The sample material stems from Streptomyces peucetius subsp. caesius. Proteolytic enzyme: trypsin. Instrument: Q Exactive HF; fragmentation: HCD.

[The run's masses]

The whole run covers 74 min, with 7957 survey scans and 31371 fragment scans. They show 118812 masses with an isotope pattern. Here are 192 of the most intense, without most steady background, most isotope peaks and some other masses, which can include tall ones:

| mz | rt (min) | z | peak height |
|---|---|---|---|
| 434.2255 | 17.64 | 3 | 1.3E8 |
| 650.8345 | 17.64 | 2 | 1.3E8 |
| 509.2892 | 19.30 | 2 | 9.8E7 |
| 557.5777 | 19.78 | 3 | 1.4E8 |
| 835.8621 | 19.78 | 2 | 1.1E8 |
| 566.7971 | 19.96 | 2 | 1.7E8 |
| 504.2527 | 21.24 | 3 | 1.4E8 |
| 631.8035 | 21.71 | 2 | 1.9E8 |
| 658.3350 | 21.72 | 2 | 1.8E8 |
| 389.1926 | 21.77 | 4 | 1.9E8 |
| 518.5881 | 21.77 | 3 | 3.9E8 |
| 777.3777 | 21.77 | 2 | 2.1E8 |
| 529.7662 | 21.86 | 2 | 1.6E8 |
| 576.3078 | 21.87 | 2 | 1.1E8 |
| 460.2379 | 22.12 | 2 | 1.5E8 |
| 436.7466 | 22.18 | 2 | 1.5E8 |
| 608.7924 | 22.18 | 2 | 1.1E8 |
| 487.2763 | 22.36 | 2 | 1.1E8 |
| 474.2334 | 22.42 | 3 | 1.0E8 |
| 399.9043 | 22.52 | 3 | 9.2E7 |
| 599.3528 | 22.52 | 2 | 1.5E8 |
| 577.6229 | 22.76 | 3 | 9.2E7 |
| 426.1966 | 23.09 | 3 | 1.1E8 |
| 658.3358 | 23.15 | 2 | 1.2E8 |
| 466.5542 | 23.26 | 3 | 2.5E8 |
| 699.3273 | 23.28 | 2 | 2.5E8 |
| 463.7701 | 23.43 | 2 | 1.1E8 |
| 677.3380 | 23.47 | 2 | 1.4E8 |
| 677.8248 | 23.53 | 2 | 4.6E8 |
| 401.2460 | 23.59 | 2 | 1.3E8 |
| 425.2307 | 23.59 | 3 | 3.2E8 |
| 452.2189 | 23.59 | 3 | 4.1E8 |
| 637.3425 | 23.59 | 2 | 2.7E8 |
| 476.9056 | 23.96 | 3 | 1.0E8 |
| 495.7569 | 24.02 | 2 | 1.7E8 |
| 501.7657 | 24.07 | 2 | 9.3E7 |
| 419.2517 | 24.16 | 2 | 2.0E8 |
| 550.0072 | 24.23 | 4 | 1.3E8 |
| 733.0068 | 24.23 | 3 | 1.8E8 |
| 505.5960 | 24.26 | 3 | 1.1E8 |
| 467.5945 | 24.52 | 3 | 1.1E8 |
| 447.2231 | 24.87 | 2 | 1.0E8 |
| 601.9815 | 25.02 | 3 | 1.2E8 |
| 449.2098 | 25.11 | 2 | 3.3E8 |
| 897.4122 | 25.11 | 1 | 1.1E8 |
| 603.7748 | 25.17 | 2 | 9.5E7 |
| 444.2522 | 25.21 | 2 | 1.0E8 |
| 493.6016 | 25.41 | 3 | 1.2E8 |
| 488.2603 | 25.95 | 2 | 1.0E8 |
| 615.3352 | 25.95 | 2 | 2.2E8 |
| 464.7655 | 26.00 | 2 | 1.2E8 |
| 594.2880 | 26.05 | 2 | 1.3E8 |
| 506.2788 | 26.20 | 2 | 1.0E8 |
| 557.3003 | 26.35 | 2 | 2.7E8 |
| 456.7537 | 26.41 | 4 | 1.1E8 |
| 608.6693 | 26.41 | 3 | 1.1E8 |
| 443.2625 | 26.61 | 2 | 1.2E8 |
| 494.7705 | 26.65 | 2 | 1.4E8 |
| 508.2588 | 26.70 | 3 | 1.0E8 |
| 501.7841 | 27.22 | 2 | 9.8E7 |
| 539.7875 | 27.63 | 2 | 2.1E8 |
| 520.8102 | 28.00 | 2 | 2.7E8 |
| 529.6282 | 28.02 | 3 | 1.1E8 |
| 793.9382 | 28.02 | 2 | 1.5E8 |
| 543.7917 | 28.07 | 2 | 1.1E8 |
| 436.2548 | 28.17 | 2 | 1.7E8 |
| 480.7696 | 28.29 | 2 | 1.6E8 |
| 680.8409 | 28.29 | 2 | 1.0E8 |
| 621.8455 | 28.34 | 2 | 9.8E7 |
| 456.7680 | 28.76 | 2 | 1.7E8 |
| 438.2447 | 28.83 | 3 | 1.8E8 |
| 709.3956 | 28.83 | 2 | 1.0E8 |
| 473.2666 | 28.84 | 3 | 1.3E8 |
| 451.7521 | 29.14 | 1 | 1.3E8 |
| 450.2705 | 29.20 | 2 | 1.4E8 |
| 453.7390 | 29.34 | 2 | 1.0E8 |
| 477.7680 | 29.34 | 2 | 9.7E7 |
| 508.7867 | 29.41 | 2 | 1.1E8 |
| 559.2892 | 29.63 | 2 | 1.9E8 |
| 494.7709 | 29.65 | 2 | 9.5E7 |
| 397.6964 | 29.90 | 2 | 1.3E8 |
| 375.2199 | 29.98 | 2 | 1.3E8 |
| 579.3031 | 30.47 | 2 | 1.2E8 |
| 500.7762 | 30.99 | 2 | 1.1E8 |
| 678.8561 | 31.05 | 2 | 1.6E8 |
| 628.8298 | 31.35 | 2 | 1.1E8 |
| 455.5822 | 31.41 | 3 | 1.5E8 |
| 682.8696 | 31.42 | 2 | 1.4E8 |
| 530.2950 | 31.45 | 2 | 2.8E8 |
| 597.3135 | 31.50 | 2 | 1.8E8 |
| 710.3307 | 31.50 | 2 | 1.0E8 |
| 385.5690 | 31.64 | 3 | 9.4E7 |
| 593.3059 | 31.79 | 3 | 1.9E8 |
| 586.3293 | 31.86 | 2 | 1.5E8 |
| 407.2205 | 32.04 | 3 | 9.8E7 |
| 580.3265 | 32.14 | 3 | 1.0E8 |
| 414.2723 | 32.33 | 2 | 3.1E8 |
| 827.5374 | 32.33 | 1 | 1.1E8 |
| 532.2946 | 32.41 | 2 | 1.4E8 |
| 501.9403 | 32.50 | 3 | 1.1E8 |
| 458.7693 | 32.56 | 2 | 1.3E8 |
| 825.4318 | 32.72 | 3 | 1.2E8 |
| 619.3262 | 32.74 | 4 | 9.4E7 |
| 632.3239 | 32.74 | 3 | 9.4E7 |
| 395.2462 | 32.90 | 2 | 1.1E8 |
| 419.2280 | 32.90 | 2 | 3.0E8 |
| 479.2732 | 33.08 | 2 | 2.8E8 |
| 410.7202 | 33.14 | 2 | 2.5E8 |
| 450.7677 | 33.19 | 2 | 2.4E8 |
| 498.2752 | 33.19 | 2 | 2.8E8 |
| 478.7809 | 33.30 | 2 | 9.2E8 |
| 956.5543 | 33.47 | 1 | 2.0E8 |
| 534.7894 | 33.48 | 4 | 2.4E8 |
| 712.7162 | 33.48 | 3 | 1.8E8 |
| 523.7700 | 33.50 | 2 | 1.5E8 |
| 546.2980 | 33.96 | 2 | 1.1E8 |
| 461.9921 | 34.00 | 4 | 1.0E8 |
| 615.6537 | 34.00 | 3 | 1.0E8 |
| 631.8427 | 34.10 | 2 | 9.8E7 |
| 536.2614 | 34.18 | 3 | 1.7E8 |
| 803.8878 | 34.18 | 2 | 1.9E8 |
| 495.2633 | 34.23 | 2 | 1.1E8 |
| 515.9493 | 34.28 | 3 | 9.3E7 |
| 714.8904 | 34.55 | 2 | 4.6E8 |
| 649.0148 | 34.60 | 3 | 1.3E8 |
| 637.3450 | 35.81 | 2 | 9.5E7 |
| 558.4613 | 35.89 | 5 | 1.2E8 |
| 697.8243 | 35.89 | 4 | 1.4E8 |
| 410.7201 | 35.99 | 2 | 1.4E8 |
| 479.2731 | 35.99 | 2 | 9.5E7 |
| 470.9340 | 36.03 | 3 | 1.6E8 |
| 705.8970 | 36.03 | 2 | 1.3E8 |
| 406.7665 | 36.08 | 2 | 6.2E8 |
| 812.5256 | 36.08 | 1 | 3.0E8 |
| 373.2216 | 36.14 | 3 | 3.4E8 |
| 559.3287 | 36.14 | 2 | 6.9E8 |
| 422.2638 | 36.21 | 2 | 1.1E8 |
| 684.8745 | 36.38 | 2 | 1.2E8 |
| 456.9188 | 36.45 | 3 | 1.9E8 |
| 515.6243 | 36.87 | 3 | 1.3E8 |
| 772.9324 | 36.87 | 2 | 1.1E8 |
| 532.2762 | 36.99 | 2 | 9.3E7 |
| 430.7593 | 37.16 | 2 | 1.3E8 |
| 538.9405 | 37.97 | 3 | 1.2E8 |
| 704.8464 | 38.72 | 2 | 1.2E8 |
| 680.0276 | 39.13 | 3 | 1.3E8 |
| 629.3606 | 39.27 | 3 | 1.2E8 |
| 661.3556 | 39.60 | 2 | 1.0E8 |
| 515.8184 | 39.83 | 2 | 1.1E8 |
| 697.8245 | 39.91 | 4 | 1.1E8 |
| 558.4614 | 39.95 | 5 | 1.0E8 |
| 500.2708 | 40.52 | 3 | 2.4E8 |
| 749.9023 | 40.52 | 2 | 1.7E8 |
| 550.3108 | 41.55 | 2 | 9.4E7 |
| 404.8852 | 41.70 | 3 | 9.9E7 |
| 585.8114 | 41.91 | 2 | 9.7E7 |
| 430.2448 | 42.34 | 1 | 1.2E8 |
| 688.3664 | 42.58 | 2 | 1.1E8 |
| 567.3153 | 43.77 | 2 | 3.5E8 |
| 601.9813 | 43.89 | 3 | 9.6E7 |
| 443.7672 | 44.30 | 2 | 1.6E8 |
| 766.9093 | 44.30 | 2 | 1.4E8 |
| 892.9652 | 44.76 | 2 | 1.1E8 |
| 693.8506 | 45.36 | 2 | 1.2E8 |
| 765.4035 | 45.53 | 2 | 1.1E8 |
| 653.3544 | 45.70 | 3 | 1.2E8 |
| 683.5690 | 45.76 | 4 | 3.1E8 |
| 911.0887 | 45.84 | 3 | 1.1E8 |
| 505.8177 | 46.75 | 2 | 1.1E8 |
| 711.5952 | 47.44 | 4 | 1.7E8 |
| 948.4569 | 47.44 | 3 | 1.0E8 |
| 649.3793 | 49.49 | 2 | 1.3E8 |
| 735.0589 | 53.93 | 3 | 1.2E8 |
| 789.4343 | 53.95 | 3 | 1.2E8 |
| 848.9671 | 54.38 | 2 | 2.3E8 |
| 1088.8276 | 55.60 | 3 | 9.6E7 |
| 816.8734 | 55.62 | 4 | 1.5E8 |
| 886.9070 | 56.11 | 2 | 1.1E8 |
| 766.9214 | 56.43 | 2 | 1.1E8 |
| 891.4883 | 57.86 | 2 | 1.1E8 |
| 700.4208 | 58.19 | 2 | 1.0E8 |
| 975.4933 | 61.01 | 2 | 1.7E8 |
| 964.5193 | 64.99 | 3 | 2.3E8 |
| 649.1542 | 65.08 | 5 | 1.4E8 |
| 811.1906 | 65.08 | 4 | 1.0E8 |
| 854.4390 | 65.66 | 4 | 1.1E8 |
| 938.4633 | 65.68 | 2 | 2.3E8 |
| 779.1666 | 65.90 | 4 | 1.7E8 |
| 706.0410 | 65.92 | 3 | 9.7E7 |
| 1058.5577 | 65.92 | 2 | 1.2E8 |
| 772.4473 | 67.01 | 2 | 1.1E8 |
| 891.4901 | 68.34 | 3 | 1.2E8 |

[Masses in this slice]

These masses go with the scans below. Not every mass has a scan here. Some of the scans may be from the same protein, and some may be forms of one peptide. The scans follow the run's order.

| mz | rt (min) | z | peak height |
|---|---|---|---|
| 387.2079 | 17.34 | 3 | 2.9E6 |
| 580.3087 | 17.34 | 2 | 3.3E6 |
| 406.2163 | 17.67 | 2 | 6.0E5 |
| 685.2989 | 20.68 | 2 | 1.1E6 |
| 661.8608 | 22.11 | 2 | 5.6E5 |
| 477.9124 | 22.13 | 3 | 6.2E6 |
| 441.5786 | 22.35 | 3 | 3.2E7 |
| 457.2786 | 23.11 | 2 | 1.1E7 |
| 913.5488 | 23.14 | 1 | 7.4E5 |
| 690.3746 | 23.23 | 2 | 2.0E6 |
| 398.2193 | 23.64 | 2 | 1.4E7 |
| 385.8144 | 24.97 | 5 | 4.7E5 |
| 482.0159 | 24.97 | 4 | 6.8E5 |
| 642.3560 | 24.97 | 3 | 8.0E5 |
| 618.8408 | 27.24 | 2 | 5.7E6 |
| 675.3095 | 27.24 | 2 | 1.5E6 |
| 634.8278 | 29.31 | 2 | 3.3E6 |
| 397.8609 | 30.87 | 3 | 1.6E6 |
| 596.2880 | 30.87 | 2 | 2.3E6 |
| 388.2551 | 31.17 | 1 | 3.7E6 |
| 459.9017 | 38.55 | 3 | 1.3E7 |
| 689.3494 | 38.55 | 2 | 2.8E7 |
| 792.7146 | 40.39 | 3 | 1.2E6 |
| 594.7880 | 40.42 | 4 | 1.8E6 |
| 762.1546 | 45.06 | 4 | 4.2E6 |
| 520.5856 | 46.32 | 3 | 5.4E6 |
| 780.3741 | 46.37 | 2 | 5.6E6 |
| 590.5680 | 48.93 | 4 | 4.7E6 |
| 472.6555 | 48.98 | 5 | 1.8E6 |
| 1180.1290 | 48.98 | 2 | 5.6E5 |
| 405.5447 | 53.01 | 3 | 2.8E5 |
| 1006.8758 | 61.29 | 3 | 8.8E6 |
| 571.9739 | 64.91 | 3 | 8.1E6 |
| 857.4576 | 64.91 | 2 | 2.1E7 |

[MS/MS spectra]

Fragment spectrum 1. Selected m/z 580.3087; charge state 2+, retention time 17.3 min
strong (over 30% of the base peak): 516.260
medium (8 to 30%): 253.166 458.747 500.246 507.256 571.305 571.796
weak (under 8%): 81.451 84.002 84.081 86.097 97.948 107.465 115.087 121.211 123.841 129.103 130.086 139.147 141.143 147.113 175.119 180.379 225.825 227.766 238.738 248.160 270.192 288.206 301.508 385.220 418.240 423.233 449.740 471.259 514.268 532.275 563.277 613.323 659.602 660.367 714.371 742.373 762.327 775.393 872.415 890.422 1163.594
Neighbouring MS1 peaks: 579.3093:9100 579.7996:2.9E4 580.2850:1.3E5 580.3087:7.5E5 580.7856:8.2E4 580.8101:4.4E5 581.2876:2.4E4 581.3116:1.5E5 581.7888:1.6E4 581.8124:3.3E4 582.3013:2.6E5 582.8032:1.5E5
Sequence: IRDDIERDK - very strong, 99%
Fragment annotation: y1 147.113 | y3 418.240 | y5 660.367 | y6 775.393 | y7 890.422 | b2 270.192 | b3 385.220 | b4 500.246 | b6 742.373 | b7(2+) 449.740 | b8(2+) 507.256 | y1-H2O 129.103 | y1-NH3 130.086 | y7-H2O 872.415 | b2-NH3 253.166 | precursor-H2O(2+) 571.305 | precursor-NH3(2+) 571.796 | K-NH3 immonium 84.081 | L/I immonium 86.097

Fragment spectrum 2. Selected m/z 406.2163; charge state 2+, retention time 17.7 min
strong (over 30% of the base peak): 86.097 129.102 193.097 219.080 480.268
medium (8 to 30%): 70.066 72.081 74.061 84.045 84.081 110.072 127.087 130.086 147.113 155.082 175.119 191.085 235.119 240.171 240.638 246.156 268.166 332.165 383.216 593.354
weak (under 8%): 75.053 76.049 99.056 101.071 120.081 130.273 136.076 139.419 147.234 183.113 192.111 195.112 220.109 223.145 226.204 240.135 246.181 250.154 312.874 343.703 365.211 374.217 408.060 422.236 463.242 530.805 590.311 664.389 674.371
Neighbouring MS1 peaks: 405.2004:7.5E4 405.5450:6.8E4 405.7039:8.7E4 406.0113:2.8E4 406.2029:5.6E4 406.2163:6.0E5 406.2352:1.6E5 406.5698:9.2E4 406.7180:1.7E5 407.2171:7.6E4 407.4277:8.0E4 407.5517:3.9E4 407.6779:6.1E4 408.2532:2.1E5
Sequence: M[+15.9949]ALPHAR - very strong, 99%
Fragment annotation: y1 175.119 | y2 246.156 | y3 383.216 | y4 480.268 | y4(2+) 240.638 | y5 593.354 | y6 664.389 | b2 219.080 | b3 332.165 | y4-NH3 463.242 | b2-CH4SO 155.082 | b3-CH4SO 268.166 | a2 191.085 | precursor-CH4SO(2+) 374.217 | PH internal 235.119 | P immonium 70.066 | L/I immonium 86.097 | H immonium 110.072

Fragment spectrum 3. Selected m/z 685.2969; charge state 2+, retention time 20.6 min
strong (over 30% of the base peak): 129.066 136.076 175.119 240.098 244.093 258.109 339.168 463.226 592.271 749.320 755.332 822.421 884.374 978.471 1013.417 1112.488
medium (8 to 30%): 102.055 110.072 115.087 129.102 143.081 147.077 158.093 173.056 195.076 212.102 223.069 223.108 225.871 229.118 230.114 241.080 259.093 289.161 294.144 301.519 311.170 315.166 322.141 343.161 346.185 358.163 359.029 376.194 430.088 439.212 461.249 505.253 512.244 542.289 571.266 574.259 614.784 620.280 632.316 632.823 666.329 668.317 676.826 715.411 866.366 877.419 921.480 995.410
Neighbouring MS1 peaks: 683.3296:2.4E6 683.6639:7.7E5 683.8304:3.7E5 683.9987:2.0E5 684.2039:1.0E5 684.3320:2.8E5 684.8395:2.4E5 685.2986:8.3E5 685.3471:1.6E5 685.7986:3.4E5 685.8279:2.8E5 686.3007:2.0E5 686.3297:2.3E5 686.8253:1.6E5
Sequence: EQVEEYESSGGR - very strong, 99%
Fragment annotation: y1 175.119 | y3 289.161 | y4 376.194 | y5 463.226 | y6 592.271 | y7 755.332 | y8 884.374 | y9 1013.417 | y10 1112.488 | b2 258.109 | y1-NH3 158.093 | y6-H2O 574.259 | y8-H2O 866.366 | y9-H2O 995.410 | b2-H2O 240.098 | b2-NH3 241.080 | b3-H2O 339.168 | a1 102.055 | a2 230.114 | VE internal 229.118 | EE internal 259.093 | VEE internal 358.163 | Y immonium 136.076

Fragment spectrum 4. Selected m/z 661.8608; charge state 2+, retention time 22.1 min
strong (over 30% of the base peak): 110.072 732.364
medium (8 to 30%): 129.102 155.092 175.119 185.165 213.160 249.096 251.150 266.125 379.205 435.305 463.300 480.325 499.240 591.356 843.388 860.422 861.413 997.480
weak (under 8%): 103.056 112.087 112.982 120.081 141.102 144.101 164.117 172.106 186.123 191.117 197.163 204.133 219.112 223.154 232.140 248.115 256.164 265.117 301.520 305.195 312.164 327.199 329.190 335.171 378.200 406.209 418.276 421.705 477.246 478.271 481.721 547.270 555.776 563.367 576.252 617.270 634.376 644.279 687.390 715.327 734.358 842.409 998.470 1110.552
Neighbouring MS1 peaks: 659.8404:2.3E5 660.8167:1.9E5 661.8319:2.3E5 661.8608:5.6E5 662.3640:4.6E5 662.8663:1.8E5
Sequence: VLIHQPSSQTGR - strong, 90%
Fragment annotation: y1 175.119 | y2 232.140 | y7 732.364 | y8 860.422 | y9 997.480 | y9(2+) 499.240 | y10 1110.552 | y10(2+) 555.776 | b2 213.160 | b4 463.300 | b5 591.356 | y7-NH3 715.327 | y8-H2O 842.409 | y8-NH3 843.388 | y8-H2O(2+) 421.705 | y10-NH3(2+) 547.270 | a2 185.165 | a4 435.305 | a5 563.367 | IH-CO internal 223.154 | IH internal 251.150 | HQ internal 266.125 | IHQ internal 379.205 | H immonium 110.072 | R-NH3 immonium 112.087

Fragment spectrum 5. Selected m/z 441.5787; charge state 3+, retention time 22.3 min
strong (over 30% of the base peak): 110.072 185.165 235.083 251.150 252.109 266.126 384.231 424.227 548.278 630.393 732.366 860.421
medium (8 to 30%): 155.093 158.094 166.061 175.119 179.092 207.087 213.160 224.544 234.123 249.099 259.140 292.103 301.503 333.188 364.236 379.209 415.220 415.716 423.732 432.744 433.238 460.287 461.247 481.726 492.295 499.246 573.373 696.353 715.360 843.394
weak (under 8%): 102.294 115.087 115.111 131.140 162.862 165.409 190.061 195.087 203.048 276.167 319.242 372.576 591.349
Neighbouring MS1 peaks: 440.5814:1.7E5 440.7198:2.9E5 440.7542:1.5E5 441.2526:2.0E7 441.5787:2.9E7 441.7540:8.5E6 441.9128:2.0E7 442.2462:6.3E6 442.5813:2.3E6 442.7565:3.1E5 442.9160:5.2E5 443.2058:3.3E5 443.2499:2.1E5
The same neutral mass as scan 4, in a different charge state and at about the same time. Recurring here: scan 4's b2, y1, y7, y8 and y9(2+).
Sequence: VLIHQPSSQTGR - very strong, 98%
Fragment annotation: y1 175.119 | y3 333.188 | y4 461.247 | y5 548.278 | y7 732.366 | y8 860.421 | y9(2+) 499.246 | b2 213.160 | y1-NH3 158.094 | y8-NH3 843.394 | a2 185.165 | LIH internal 364.236 | IHQ internal 379.209 | LIHQ internal 492.295 | H immonium 110.072

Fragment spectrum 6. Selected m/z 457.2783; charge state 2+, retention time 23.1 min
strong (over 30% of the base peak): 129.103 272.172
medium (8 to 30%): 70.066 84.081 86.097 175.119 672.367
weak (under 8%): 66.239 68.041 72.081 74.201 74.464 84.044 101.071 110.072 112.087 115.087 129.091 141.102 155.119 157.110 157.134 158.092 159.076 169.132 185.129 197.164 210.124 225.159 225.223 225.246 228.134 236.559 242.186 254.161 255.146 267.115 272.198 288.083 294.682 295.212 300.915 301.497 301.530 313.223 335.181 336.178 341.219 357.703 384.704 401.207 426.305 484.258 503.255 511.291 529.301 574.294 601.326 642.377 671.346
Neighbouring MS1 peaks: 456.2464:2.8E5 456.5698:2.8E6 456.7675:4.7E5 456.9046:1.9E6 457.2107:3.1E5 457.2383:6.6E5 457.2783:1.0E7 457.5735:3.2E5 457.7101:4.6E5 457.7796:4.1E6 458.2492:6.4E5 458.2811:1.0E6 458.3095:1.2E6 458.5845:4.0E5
Sequence: LKALTDPR - very strong, 99%
Fragment annotation: y1 175.119 | y2 272.172 | y5 601.326 | y6 672.367 | b2 242.186 | b3 313.223 | b4 426.305 | b6 642.377 | y1-H2O 157.110 | y1-NH3 158.092 | y2-H2O 254.161 | y2-NH3 255.146 | b2-NH3 225.159 | b3-H2O 295.212 | AL-CO internal 157.134 | AL internal 185.129 | P immonium 70.066 | K-NH3 immonium 84.081 | L/I immonium 86.097 | R-NH3 immonium 112.087

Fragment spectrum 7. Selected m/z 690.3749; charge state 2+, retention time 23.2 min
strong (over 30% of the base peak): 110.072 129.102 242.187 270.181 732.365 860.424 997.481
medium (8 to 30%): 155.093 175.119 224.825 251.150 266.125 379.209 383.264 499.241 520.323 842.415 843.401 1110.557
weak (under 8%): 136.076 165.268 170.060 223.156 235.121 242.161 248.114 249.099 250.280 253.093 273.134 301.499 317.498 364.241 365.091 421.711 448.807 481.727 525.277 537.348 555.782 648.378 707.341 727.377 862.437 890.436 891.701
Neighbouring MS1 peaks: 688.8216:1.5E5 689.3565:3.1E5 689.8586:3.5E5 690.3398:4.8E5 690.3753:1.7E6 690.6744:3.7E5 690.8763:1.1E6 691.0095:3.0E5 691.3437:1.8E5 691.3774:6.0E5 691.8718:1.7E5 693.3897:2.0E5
Sequence: [+57.0215]-VLIHQPSSQTGR - very weak, 30%
Fragment annotation: y1 175.119 | y7 732.365 | y8 860.424 | y9 997.481 | y9(2+) 499.241 | y10 1110.557 | y10(2+) 555.782 | b2 270.181 | b3 383.264 | b4 520.323 | b5 648.378 | y8-H2O 842.415 | y8-NH3 843.401 | y8-H2O(2+) 421.711 | a1 129.102 | a2 242.187 | IH-CO internal 223.156 | IH internal 251.150 | HQ internal 266.125 | IHQ internal 379.209 | H immonium 110.072

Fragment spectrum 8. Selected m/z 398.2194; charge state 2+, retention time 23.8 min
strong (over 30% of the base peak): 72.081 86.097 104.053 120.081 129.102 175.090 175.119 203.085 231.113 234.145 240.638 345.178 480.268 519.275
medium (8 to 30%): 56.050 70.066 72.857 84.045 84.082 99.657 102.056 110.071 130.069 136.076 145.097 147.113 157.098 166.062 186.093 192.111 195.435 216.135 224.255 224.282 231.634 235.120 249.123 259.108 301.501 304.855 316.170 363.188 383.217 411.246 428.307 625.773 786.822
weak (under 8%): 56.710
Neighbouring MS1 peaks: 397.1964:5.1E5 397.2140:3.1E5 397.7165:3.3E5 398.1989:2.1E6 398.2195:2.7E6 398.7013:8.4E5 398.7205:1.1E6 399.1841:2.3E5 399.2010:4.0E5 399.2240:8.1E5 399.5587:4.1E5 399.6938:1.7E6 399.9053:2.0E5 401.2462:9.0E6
Relative to scan 2, the neutral mass is about 15.99 Da lighter. Shared peaks include that scan's y1, y3, y4 and y4(2+). Moved by the same mass: scan 2's b2 to 203.085, b3 to 316.170.
Sequence: MALPHAR - moderate, 80%
Fragment annotation: y1 175.119 | y3 383.217 | y4 480.268 | y4(2+) 240.638 | b2 203.085 | b3 316.170 | a2 175.090 | P immonium 70.066 | L/I immonium 86.097 | M immonium 104.053 | H immonium 110.071

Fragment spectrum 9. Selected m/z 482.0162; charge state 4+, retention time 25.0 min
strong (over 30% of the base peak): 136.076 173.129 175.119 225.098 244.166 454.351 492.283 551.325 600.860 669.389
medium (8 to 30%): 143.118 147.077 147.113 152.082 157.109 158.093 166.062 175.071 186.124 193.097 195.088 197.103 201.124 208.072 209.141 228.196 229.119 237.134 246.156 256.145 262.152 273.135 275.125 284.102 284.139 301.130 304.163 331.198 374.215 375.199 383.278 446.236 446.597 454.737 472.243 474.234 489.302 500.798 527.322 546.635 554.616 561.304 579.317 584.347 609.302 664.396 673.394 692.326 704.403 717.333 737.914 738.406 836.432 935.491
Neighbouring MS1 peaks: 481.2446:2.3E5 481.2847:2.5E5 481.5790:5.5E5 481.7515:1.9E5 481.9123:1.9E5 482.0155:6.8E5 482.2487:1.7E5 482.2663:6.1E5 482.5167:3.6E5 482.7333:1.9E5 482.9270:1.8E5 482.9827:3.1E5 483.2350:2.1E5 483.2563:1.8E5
Sequence: SSIYHHVTGKEELLRR - very strong, 99%
Fragment annotation: y1 175.119 | y8(2+) 500.798 | y9(2+) 551.325 | y10(2+) 600.860 | y11(2+) 669.389 | y11(3+) 446.597 | y12(2+) 737.914 | y12(3+) 492.283 | y13(3+) 546.635 | b2 175.071 | y1-H2O 157.109 | y1-NH3 158.093 | a2 147.077 | LLR internal 383.278 | Y immonium 136.076

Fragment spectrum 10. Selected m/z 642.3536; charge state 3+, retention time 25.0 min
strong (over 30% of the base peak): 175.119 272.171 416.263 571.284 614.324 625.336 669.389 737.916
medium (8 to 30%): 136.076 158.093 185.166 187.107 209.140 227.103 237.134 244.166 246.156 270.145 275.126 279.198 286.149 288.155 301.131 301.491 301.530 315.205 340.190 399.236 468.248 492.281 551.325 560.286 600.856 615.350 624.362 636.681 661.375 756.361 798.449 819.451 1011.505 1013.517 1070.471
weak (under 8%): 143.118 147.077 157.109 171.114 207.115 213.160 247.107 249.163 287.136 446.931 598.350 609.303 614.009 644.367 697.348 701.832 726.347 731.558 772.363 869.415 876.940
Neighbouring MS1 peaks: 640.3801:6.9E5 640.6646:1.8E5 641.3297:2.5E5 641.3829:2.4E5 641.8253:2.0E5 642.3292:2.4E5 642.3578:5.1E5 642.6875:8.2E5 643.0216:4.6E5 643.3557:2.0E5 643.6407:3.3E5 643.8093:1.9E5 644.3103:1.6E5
Same neutral mass as scan 9, at another charge and at about the same time. Shared peaks include scan 9's y1, y9(2+), y10(2+), y11(2+) and y12(2+).
Sequence: SSIYHHVTGKEELLRR - strong, 90%
Fragment annotation: y1 175.119 | y4(2+) 279.198 | y9(2+) 551.325 | y10(2+) 600.856 | y11(2+) 669.389 | y12(2+) 737.916 | y13(2+) 819.451 | b3 288.155 | y1-H2O 157.109 | y1-NH3 158.093 | y6-NH3 798.449 | y6-H2O(2+) 399.236 | y8-NH3(2+) 492.281 | b3-H2O 270.145 | a2 147.077 | precursor-NH3(3+) 636.681 | Y immonium 136.076

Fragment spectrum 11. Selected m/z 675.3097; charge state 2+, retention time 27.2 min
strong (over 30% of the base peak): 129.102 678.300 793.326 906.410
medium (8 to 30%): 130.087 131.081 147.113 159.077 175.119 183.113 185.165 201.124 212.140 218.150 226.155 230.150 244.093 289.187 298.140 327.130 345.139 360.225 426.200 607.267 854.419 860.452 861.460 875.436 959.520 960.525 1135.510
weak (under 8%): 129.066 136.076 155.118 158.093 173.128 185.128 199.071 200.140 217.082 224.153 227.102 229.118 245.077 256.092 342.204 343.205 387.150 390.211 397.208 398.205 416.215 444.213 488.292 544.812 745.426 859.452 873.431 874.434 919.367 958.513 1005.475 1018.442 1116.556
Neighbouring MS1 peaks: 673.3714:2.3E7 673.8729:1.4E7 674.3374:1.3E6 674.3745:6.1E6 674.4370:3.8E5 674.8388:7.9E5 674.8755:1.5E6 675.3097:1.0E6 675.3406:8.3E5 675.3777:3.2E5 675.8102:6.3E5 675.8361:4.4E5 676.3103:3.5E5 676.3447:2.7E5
Sequence: AGDTVLDAGC[+57.0215]GTGR - very strong, 99%
Fragment annotation: y1 175.119 | y4 390.211 | y6 607.267 | y7 678.300 | y8 793.326 | y9 906.410 | y10 1005.475 | b2 129.066 | b3 244.093 | b4 345.139 | b5 444.213 | y1-NH3 158.093 | b4-H2O 327.130 | b5-H2O 426.200 | a5 416.215

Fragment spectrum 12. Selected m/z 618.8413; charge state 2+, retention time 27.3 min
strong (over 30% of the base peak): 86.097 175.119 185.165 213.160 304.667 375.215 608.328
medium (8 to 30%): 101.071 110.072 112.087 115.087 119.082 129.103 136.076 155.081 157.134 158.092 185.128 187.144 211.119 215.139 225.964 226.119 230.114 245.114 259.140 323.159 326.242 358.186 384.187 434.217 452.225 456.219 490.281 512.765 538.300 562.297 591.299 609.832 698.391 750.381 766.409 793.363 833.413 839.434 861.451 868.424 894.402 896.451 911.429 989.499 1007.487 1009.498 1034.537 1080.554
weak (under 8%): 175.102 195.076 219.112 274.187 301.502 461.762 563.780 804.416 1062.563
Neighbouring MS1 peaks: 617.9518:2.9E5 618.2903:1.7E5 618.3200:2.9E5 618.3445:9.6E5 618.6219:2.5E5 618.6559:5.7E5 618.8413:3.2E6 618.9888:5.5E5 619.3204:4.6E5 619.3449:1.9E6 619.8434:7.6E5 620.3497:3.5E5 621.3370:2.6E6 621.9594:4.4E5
Sequence: AIERVEYVTR picked at isotope +1 - strong, 90%
Fragment annotation: y1 175.119 | y4 538.300 | y6 766.409 | y7(2+) 461.762 | b2 185.128 | b6 698.391 | b7 861.451 | y1-NH3 158.092 | y2-NH3 259.140 | y8-NH3 1034.537 | a2 157.134 | precursor-NH3(2+) 609.832 | L/I immonium 86.097 | R-NH3 immonium 112.087 | Y immonium 136.076
Further peaks fit a co-eluting peptide: LVITSDGGYRR (2+), giving b2 213.160 | b3 326.242 | y5 608.328 | y8 911.429 | b10 1062.563

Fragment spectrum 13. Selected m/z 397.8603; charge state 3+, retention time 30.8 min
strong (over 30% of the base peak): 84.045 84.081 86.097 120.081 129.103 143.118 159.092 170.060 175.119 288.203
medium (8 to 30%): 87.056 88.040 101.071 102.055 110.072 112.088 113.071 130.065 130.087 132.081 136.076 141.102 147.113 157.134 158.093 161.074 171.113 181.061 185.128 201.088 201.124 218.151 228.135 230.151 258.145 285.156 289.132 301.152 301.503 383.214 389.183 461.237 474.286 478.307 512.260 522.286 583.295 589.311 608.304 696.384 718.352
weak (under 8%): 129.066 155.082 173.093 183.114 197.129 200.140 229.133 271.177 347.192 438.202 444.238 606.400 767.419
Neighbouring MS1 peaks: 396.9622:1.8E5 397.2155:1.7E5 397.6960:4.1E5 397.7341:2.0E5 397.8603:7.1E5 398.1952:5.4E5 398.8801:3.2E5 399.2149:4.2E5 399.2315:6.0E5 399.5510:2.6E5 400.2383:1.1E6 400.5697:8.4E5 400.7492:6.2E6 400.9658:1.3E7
Sequence: EDTKEDWLR - very strong, 99%
Fragment annotation: y1 175.119 | y2 288.203 | y3 474.286 | y4 589.311 | y5 718.352 | y1-NH3 158.093 | y2-NH3 271.177 | y3-NH3(2+) 229.133 | a1 102.055 | E-H2O immonium 84.045 | K-NH3 immonium 84.081 | L/I immonium 86.097 | D immonium 88.040 | R-NH3 immonium 112.088 | W immonium 159.092

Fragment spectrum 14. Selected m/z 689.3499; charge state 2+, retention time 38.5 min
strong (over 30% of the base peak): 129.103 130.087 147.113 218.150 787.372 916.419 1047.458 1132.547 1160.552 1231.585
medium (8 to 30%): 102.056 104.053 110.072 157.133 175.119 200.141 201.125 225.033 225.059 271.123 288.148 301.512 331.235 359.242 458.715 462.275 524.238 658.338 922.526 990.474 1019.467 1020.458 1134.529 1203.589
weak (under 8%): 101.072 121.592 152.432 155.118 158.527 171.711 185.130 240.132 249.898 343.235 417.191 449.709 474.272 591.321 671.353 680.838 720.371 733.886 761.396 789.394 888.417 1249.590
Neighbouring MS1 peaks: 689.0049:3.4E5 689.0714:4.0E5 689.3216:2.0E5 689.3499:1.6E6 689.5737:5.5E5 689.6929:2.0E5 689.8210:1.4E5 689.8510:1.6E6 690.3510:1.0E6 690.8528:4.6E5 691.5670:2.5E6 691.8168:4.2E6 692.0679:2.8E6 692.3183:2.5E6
Sequence: MREQLEEMLAK - very strong, 99%
Fragment annotation: y1 147.113 | y2 218.150 | y3 331.235 | y4 462.275 | y5 591.321 | y6 720.371 | b2 288.148 | b3 417.191 | b5 658.338 | b6 787.372 | b7 916.419 | b7(2+) 458.715 | b8 1047.458 | b8(2+) 524.238 | b9 1160.552 | b10 1231.585 | y1-H2O 129.103 | y1-NH3 130.087 | y2-H2O 200.141 | y2-NH3 201.125 | b2-NH3 271.123 | b7-H2O(2+) 449.709 | a8 1019.467 | a9 1132.547 | a10 1203.589 | precursor-NH3(2+) 680.838 | LA-CO internal 157.133 | LA internal 185.130 | Q immonium 101.072 | E immonium 102.056 | M immonium 104.053

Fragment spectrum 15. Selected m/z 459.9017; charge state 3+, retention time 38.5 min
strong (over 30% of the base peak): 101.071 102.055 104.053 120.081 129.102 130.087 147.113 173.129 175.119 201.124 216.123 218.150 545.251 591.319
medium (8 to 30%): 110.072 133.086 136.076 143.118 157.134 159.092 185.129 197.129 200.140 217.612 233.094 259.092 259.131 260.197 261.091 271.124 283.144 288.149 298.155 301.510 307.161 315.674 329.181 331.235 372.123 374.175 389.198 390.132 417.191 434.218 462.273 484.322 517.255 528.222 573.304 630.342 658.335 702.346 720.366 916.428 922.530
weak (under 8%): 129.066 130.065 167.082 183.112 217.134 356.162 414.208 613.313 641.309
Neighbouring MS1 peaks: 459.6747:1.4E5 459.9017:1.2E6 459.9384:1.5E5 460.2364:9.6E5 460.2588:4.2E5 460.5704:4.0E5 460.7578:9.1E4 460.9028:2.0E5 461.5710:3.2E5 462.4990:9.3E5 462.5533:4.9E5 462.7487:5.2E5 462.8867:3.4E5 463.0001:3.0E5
Same neutral mass as scan 14, at another charge and at about the same time. Shared peaks include that scan's b5, b7, y1, y2, y3, y4, y5 and y6.
Sequence: MREQLEEMLAK - very strong, 99%
Fragment annotation: y1 147.113 | y2 218.150 | y3 331.235 | y4 462.273 | y5 591.319 | y6 720.366 | b2 288.149 | b3 417.191 | b4 545.251 | b5 658.335 | b7 916.428 | y1-H2O 129.102 | y1-NH3 130.087 | y2-H2O 200.140 | y2-NH3 201.124 | y5-H2O 573.304 | y6-H2O 702.346 | b2-NH3 271.124 | b4-NH3 528.222 | b5-NH3 641.309 | a3 389.198 | a4 517.255 | a5 630.342 | LA-CO internal 157.134 | LA internal 185.129 | EM-CO internal 233.094 | EE internal 259.092 | EM internal 261.091 | EML-H2O internal 356.162 | EEM-H2O internal 372.123 | EML internal 374.175 | EEM internal 390.132 | REQ internal 414.208 | Q immonium 101.071 | E immonium 102.055 | M immonium 104.053

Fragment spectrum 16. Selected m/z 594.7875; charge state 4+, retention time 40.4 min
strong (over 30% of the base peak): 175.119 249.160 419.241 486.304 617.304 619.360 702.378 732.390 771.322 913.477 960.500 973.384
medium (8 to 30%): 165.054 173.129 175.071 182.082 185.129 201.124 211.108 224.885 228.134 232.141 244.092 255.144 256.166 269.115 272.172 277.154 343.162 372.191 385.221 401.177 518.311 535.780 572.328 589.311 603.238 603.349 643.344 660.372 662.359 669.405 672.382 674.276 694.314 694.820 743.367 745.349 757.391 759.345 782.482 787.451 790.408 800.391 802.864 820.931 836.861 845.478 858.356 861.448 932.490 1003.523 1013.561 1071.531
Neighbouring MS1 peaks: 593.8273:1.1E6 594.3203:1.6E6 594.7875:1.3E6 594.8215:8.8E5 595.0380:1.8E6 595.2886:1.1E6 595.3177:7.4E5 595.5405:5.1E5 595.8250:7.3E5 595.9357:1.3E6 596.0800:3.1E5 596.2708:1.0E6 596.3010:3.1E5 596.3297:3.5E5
Sequence: DSPASDREDPRFSEPATVFPR - strong, 90%
Fragment annotation: y1 175.119 | y2 272.172 | y3 419.241 | y4 518.311 | y5 619.360 | y7 787.451 | y9 1003.523 | y12(2+) 702.378 | b8 858.356 | b9 973.384 | y2-NH3 255.144 | y6-H2O 672.382 | y7-H2O(2+) 385.221 | a2 175.071 | SPAS internal 343.162 | DRE internal 401.177 | PRFSE internal 617.304

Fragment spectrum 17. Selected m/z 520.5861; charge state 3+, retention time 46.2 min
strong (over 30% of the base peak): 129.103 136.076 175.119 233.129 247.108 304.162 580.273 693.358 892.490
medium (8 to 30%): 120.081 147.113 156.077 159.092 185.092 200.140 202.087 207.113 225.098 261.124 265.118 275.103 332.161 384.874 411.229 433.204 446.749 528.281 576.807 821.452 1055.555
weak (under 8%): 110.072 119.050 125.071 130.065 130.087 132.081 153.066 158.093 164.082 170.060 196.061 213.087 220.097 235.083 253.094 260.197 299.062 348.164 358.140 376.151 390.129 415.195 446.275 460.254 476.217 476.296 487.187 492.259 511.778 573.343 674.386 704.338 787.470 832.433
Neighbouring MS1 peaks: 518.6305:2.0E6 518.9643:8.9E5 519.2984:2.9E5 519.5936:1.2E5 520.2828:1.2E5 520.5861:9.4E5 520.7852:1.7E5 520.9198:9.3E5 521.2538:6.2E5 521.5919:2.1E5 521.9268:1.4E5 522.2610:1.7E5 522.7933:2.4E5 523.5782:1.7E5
Sequence: EYDPYAKLFEER - very strong, 99%
Fragment annotation: y1 175.119 | y2 304.162 | y3 433.204 | y4 580.273 | y5 693.358 | y6 821.452 | y6(2+) 411.229 | y7 892.490 | y7(2+) 446.749 | y8 1055.555 | y8(2+) 528.281 | y9(2+) 576.807 | y9(3+) 384.874 | y1-NH3 158.093 | y3-H2O 415.195 | b2-H2O 275.103 | b3-H2O 390.129 | b4-H2O 487.187 | a2 265.118 | DP-CO internal 185.092 | AK internal 200.140 | DP internal 213.087 | PY-CO internal 233.129 | PY internal 261.124 | PYA internal 332.161 | YDP internal 376.151 | PYAK internal 460.254 | PYAKL internal 573.343 | F immonium 120.081 | Y immonium 136.076

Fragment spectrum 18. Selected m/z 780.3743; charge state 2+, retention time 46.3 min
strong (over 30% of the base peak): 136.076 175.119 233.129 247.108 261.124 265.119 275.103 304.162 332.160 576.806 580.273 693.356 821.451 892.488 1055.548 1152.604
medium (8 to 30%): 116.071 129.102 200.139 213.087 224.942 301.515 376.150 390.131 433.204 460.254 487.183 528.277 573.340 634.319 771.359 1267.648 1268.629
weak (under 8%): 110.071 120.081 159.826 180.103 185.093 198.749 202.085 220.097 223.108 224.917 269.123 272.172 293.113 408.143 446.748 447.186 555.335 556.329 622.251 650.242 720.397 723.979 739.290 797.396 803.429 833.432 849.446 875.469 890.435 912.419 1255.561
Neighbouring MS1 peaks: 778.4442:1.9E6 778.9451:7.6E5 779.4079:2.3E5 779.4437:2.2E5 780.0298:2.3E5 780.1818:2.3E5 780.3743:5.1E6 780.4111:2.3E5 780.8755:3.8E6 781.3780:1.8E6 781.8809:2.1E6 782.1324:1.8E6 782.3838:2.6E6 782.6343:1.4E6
Same neutral mass as scan 17, in a different charge state and at about the same time. The peaks in common include scan 17's y4, y5, y6, y7, y7(2+), y8, y8(2+) and y9(2+).
Sequence: EYDPYAKLFEER - very strong, 99%
Fragment annotation: y1 175.119 | y2 304.162 | y3 433.204 | y4 580.273 | y5 693.356 | y6 821.451 | y7 892.488 | y7(2+) 446.748 | y8 1055.548 | y8(2+) 528.277 | y9 1152.604 | y9(2+) 576.806 | y10(2+) 634.319 | b2 293.113 | b3 408.143 | b6 739.290 | y7-NH3 875.469 | b2-H2O 275.103 | b3-H2O 390.131 | b4-H2O 487.183 | b5-H2O 650.242 | a2 265.119 | DP-CO internal 185.093 | AK internal 200.139 | DP internal 213.087 | PY-CO internal 233.129 | PY internal 261.124 | PYA internal 332.160 | YDP internal 376.150 | DPYA internal 447.186 | PYAK internal 460.254 | PYAKL internal 573.340 | F immonium 120.081 | Y immonium 136.076

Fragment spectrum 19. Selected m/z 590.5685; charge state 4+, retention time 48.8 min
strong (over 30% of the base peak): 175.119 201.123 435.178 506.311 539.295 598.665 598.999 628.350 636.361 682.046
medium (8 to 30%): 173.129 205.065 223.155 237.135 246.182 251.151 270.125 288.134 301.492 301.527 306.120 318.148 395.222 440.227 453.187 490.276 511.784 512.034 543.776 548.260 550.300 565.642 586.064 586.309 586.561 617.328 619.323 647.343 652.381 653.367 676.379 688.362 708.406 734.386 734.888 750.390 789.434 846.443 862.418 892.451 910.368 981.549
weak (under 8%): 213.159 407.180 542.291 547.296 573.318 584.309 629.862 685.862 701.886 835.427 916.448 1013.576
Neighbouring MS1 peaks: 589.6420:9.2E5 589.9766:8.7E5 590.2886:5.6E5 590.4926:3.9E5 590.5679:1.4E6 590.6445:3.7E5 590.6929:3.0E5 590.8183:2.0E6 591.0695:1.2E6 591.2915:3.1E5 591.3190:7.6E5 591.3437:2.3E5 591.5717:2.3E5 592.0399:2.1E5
Sequence: EWHLVARPN[+0.9840]GVPRPQDFALR - very strong, 99%
Fragment annotation: y1 175.119 | y4 506.311 | y7 846.443 | y9(2+) 550.300 | y11(2+) 628.350 | y12(2+) 685.862 | y13(2+) 734.386 | y15(3+) 565.642 | y16(3+) 598.665 | y17(3+) 636.361 | y18(3+) 682.046 | y18(4+) 511.784 | b3 453.187 | b3-H2O 435.178 | b4-H2O 548.260 | b9-H2O(2+) 543.776 | a2 288.134 | precursor-H2O(4+) 586.064 | precursor-NH3(4+) 586.309 | LV internal 213.159 | HL-CO internal 223.155 | HL internal 251.151 | ARPN[+0.9840] internal 440.227 | y18(4+)+i 512.034 | precursor-NH3(4+)+i 586.561 | y16(3+)+i 598.999 | y13(2+)+i 734.888

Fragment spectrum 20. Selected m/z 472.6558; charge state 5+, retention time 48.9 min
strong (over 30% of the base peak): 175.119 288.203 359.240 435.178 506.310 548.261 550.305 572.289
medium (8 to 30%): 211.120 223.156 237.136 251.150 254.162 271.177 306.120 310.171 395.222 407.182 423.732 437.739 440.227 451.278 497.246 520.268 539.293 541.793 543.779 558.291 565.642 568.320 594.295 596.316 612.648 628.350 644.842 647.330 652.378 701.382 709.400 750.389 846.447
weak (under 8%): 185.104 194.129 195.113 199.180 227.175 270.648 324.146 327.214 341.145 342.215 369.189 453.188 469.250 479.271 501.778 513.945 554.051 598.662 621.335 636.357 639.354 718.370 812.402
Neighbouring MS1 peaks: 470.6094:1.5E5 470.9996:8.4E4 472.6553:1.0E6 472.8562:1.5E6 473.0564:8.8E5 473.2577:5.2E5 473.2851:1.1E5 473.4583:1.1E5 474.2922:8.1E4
The same neutral mass as scan 19, at another charge and at about the same time. Shared peaks include scan 19's y1, y4, y7, y9(2+), y11(2+), y15(3+), y16(3+) and y17(3+).
Sequence: EWHLVARPN[+0.9840]GVPRPQDFALR - strong, 95%
Fragment annotation: y1 175.119 | y2 288.203 | y3 359.240 | y4 506.310 | y5 621.335 | y7 846.447 | y7(2+) 423.732 | y8(2+) 501.778 | y9(2+) 550.305 | y11(2+) 628.350 | y15(3+) 565.642 | y16(3+) 598.662 | y17(3+) 636.357 | b3 453.188 | y2-NH3 271.177 | y3-NH3 342.215 | y9-NH3(2+) 541.793 | b3-H2O 435.178 | b4-H2O 548.261 | b5-H2O 647.330 | b6-H2O 718.370 | b7-H2O(2+) 437.739 | b9-H2O(2+) 543.779 | b10-H2O(2+) 572.289 | precursor-NH3(5+) 469.250 | HL-CO internal 223.156 | HL internal 251.150 | RP internal 254.162 | WH internal 324.146 | VAR internal 327.214 | PQD internal 341.145 | RPN[+0.9840] internal 369.189 | ARPN[+0.9840] internal 440.227 | PRPQ internal 479.271 | RPQD internal 497.246

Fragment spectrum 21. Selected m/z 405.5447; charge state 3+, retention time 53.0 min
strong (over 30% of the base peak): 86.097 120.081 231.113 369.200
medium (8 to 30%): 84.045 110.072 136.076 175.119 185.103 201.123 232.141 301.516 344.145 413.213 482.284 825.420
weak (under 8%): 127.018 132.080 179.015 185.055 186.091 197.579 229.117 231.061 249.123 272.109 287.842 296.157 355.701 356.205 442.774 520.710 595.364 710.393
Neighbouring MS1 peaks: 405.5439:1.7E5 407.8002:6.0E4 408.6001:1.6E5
Sequence: EFIDDLLHGR - very strong, 99%
Fragment annotation: y1 175.119 | y2 232.141 | y3 369.200 | y3(2+) 185.103 | y4 482.284 | y5 595.364 | y6 710.393 | y6(2+) 355.701 | y7 825.420 | y7(2+) 413.213 | a2 249.123 | ID-CO internal 201.123 | ID internal 229.117 | DD internal 231.061 | IDD internal 344.145 | E-H2O immonium 84.045 | L/I immonium 86.097 | H immonium 110.072 | F immonium 120.081

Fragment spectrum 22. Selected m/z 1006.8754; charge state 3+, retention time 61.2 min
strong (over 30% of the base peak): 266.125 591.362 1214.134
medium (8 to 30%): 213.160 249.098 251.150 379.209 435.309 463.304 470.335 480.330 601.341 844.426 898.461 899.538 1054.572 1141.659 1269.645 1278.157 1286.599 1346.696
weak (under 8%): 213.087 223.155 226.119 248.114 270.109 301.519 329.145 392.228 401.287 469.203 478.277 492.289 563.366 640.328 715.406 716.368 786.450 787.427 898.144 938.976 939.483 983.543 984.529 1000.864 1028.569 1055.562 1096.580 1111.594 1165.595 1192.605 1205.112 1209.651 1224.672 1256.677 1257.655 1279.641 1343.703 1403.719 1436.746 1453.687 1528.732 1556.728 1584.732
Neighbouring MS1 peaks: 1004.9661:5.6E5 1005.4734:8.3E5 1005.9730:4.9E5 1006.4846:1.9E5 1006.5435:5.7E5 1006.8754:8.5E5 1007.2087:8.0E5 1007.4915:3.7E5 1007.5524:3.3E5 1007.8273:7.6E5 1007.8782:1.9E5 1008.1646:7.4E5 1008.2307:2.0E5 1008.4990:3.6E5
Sequence: VLIHQPSSQTGREQLSDLEIAANEILR picked at isotope +1 - very strong, 99%
Fragment annotation: y3 401.287 | y6 715.406 | y7 786.450 | y8 899.538 | y9 1028.569 | y10 1141.659 | y11 1256.677 | y12 1343.703 | y21(2+) 1165.595 | y22(2+) 1214.134 | y23(2+) 1278.157 | y24(2+) 1346.696 | b2 213.160 | b4 463.304 | b5 591.362 | b17(2+) 938.976 | y22-H2O(2+) 1205.112 | y23-NH3(2+) 1269.645 | a4 435.309 | a5 563.366 | precursor-NH3(3+) 1000.864 | IH-CO internal 223.155 | QP internal 226.119 | IH internal 251.150 | HQ internal 266.125 | IHQ internal 379.209 | LIHQ internal 492.289 | b17(2+)+i 939.483

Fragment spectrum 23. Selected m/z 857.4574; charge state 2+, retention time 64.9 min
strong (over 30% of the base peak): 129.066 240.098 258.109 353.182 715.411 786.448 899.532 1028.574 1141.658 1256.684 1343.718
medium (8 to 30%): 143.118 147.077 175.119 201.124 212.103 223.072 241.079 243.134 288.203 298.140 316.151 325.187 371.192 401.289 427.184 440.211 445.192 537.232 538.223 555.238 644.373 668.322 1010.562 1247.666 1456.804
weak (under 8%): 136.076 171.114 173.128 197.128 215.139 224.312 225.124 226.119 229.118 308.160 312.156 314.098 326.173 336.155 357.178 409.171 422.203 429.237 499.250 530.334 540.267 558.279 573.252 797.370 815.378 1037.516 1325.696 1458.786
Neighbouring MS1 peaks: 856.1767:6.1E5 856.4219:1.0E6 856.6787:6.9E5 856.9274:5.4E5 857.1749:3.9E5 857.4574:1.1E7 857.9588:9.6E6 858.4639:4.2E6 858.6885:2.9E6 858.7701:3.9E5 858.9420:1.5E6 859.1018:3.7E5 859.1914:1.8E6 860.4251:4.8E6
Sequence: EQLSDLEIAANEILR - very strong, 99%
Fragment annotation: y1 175.119 | y2 288.203 | y3 401.289 | y4 530.334 | y5 644.373 | y6 715.411 | y7 786.448 | y8 899.532 | y9 1028.574 | y10 1141.658 | y11 1256.684 | y12 1343.718 | y13 1456.804 | b2 258.109 | b3 371.192 | b5 573.252 | b7 815.378 | y9-H2O 1010.562 | y12-H2O 1325.696 | b2-H2O 240.098 | b2-NH3 241.079 | b3-H2O 353.182 | b4-H2O 440.211 | b5-H2O 555.238 | b6-H2O 668.322 | b7-H2O 797.370 | LS-CO internal 173.128 | LS internal 201.124 | LE-CO internal 215.139 | LE-H2O internal 225.124 | DL internal 229.118 | LE internal 243.134 | LSD-H2O internal 298.140 | LSD internal 316.151 | NEI internal 357.178 | LSDL internal 429.237 | SDLE internal 445.192

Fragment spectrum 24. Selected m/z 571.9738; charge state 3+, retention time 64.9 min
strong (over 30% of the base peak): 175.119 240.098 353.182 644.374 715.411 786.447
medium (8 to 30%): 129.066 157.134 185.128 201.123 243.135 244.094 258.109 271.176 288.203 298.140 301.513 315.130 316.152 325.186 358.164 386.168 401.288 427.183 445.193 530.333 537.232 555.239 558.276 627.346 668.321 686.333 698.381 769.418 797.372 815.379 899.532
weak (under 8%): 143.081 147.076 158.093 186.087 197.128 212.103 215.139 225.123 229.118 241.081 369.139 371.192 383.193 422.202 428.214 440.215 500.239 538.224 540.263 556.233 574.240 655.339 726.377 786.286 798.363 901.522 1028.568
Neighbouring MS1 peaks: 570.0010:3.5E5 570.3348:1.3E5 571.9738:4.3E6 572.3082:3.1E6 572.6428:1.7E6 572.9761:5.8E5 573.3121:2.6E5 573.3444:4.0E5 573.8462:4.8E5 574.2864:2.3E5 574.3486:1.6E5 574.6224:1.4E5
The same neutral mass as scan 23, in a different charge state and at about the same time. The peaks in common include scan 23's y2, y3, y4, y5, y6, y7, y8 and y9.
Sequence: EQLSDLEIAANEILR - very strong, 99%
Fragment annotation: y1 175.119 | y2 288.203 | y3 401.288 | y4 530.333 | y5 644.374 | y6 715.411 | y7 786.447 | y8 899.532 | y9 1028.568 | b2 258.109 | b3 371.192 | b6 686.333 | b7 815.379 | y1-NH3 158.093 | y2-NH3 271.176 | y5-NH3 627.346 | y6-NH3 698.381 | y7-NH3 769.418 | b2-H2O 240.098 | b2-NH3 241.081 | b3-H2O 353.182 | b4-H2O 440.215 | b5-H2O 555.239 | b6-H2O 668.321 | b7-H2O 797.372 | AA internal 143.081 | IA-CO internal 157.134 | IA internal 185.128 | AN internal 186.087 | LS internal 201.123 | LE-CO internal 215.139 | LE-H2O internal 225.123 | DL internal 229.118 | LE internal 243.135 | NE internal 244.094 | LSD-H2O internal 298.140 | ANE internal 315.130 | LSD internal 316.152 | DLE internal 358.164 | AANE internal 386.168 | ANEI internal 428.214 | SDLE internal 445.193

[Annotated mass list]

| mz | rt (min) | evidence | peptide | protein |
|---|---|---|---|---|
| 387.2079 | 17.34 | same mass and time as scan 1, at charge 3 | IRDDIERDK | clpP |
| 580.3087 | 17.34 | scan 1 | IRDDIERDK | clpP |
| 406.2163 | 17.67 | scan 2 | M[+15.9949]ALPHAR | clpP |
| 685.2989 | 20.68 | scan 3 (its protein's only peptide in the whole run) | EQVEEYESSGGR | Nitroreductase family deazaflavin-dependent oxidoreductase (A0ABY6IGD9) (rests on one peptide) |
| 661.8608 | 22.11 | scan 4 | VLIHQPSSQTGR | clpP |
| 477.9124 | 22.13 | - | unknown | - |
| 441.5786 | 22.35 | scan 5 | VLIHQPSSQTGR | clpP |
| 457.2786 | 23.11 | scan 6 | LKALTDPR | - |
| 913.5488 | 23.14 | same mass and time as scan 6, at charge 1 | LKALTDPR | - |
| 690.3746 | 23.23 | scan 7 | [+57.0215]-VLIHQPSSQTGR (only a guess) | clpP, if the peptide is right |
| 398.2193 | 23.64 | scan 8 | MALPHAR (uncertain) | clpP, if the peptide is right |
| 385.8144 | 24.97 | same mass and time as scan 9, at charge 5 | SSIYHHVTGKEELLRR | TetR/AcrR family transcriptional regulator (A0ABY6IC71) |
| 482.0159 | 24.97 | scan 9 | SSIYHHVTGKEELLRR | TetR/AcrR family transcriptional regulator (A0ABY6IC71) |
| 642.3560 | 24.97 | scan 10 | SSIYHHVTGKEELLRR | TetR/AcrR family transcriptional regulator (A0ABY6IC71) |
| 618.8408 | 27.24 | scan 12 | AIERVEYVTR picked at isotope +1 | TetR/AcrR family transcriptional regulator (A0ABY6IC71) |
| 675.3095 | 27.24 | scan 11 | AGDTVLDAGC[+57.0215]GTGR | - |
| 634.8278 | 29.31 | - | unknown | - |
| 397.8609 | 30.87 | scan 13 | EDTKEDWLR | - |
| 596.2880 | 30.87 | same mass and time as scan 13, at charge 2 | EDTKEDWLR | - |
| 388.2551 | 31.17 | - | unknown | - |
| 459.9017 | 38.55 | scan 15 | MREQLEEMLAK | clpP |
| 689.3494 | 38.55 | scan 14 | MREQLEEMLAK | clpP |
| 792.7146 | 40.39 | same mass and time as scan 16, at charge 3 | DSPASDREDPRFSEPATVFPR | - |
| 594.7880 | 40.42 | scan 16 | DSPASDREDPRFSEPATVFPR | - |
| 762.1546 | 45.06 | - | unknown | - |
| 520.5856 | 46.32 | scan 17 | EYDPYAKLFEER | clpP |
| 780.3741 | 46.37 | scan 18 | EYDPYAKLFEER | clpP |
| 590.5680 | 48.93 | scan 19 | EWHLVARPN[+0.9840]GVPRPQDFALR | NADP-dependent oxidoreductase (A0ABY6IG38) |
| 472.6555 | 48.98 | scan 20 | EWHLVARPN[+0.9840]GVPRPQDFALR | NADP-dependent oxidoreductase (A0ABY6IG38) |
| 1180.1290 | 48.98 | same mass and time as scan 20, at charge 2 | EWHLVARPN[+0.9840]GVPRPQDFALR | NADP-dependent oxidoreductase (A0ABY6IG38) |
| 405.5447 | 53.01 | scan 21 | EFIDDLLHGR | - |
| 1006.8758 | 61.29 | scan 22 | VLIHQPSSQTGREQLSDLEIAANEILR picked at isotope +1 | clpP |
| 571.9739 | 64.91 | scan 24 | EQLSDLEIAANEILR | clpP |
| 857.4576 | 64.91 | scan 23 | EQLSDLEIAANEILR | clpP |

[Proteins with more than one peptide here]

- Scans 1, 2, 4, 5, 14, 15, 17, 18, 22, 23 and 24: 7 peptides of ATP-dependent Clp protease proteolytic subunit (clpP, A0ABY6I8N9). These scans cover residues 39-50, 135-179 and 188-196 of its 224 residues. Scans 7 and 8 may belong here too.
- Scans 9, 10 and 12: 2 peptides of TetR/AcrR family transcriptional regulator (OGH68_18870, A0ABY6IC71). These scans cover residues 44-59 and 82-91 of its 197 residues.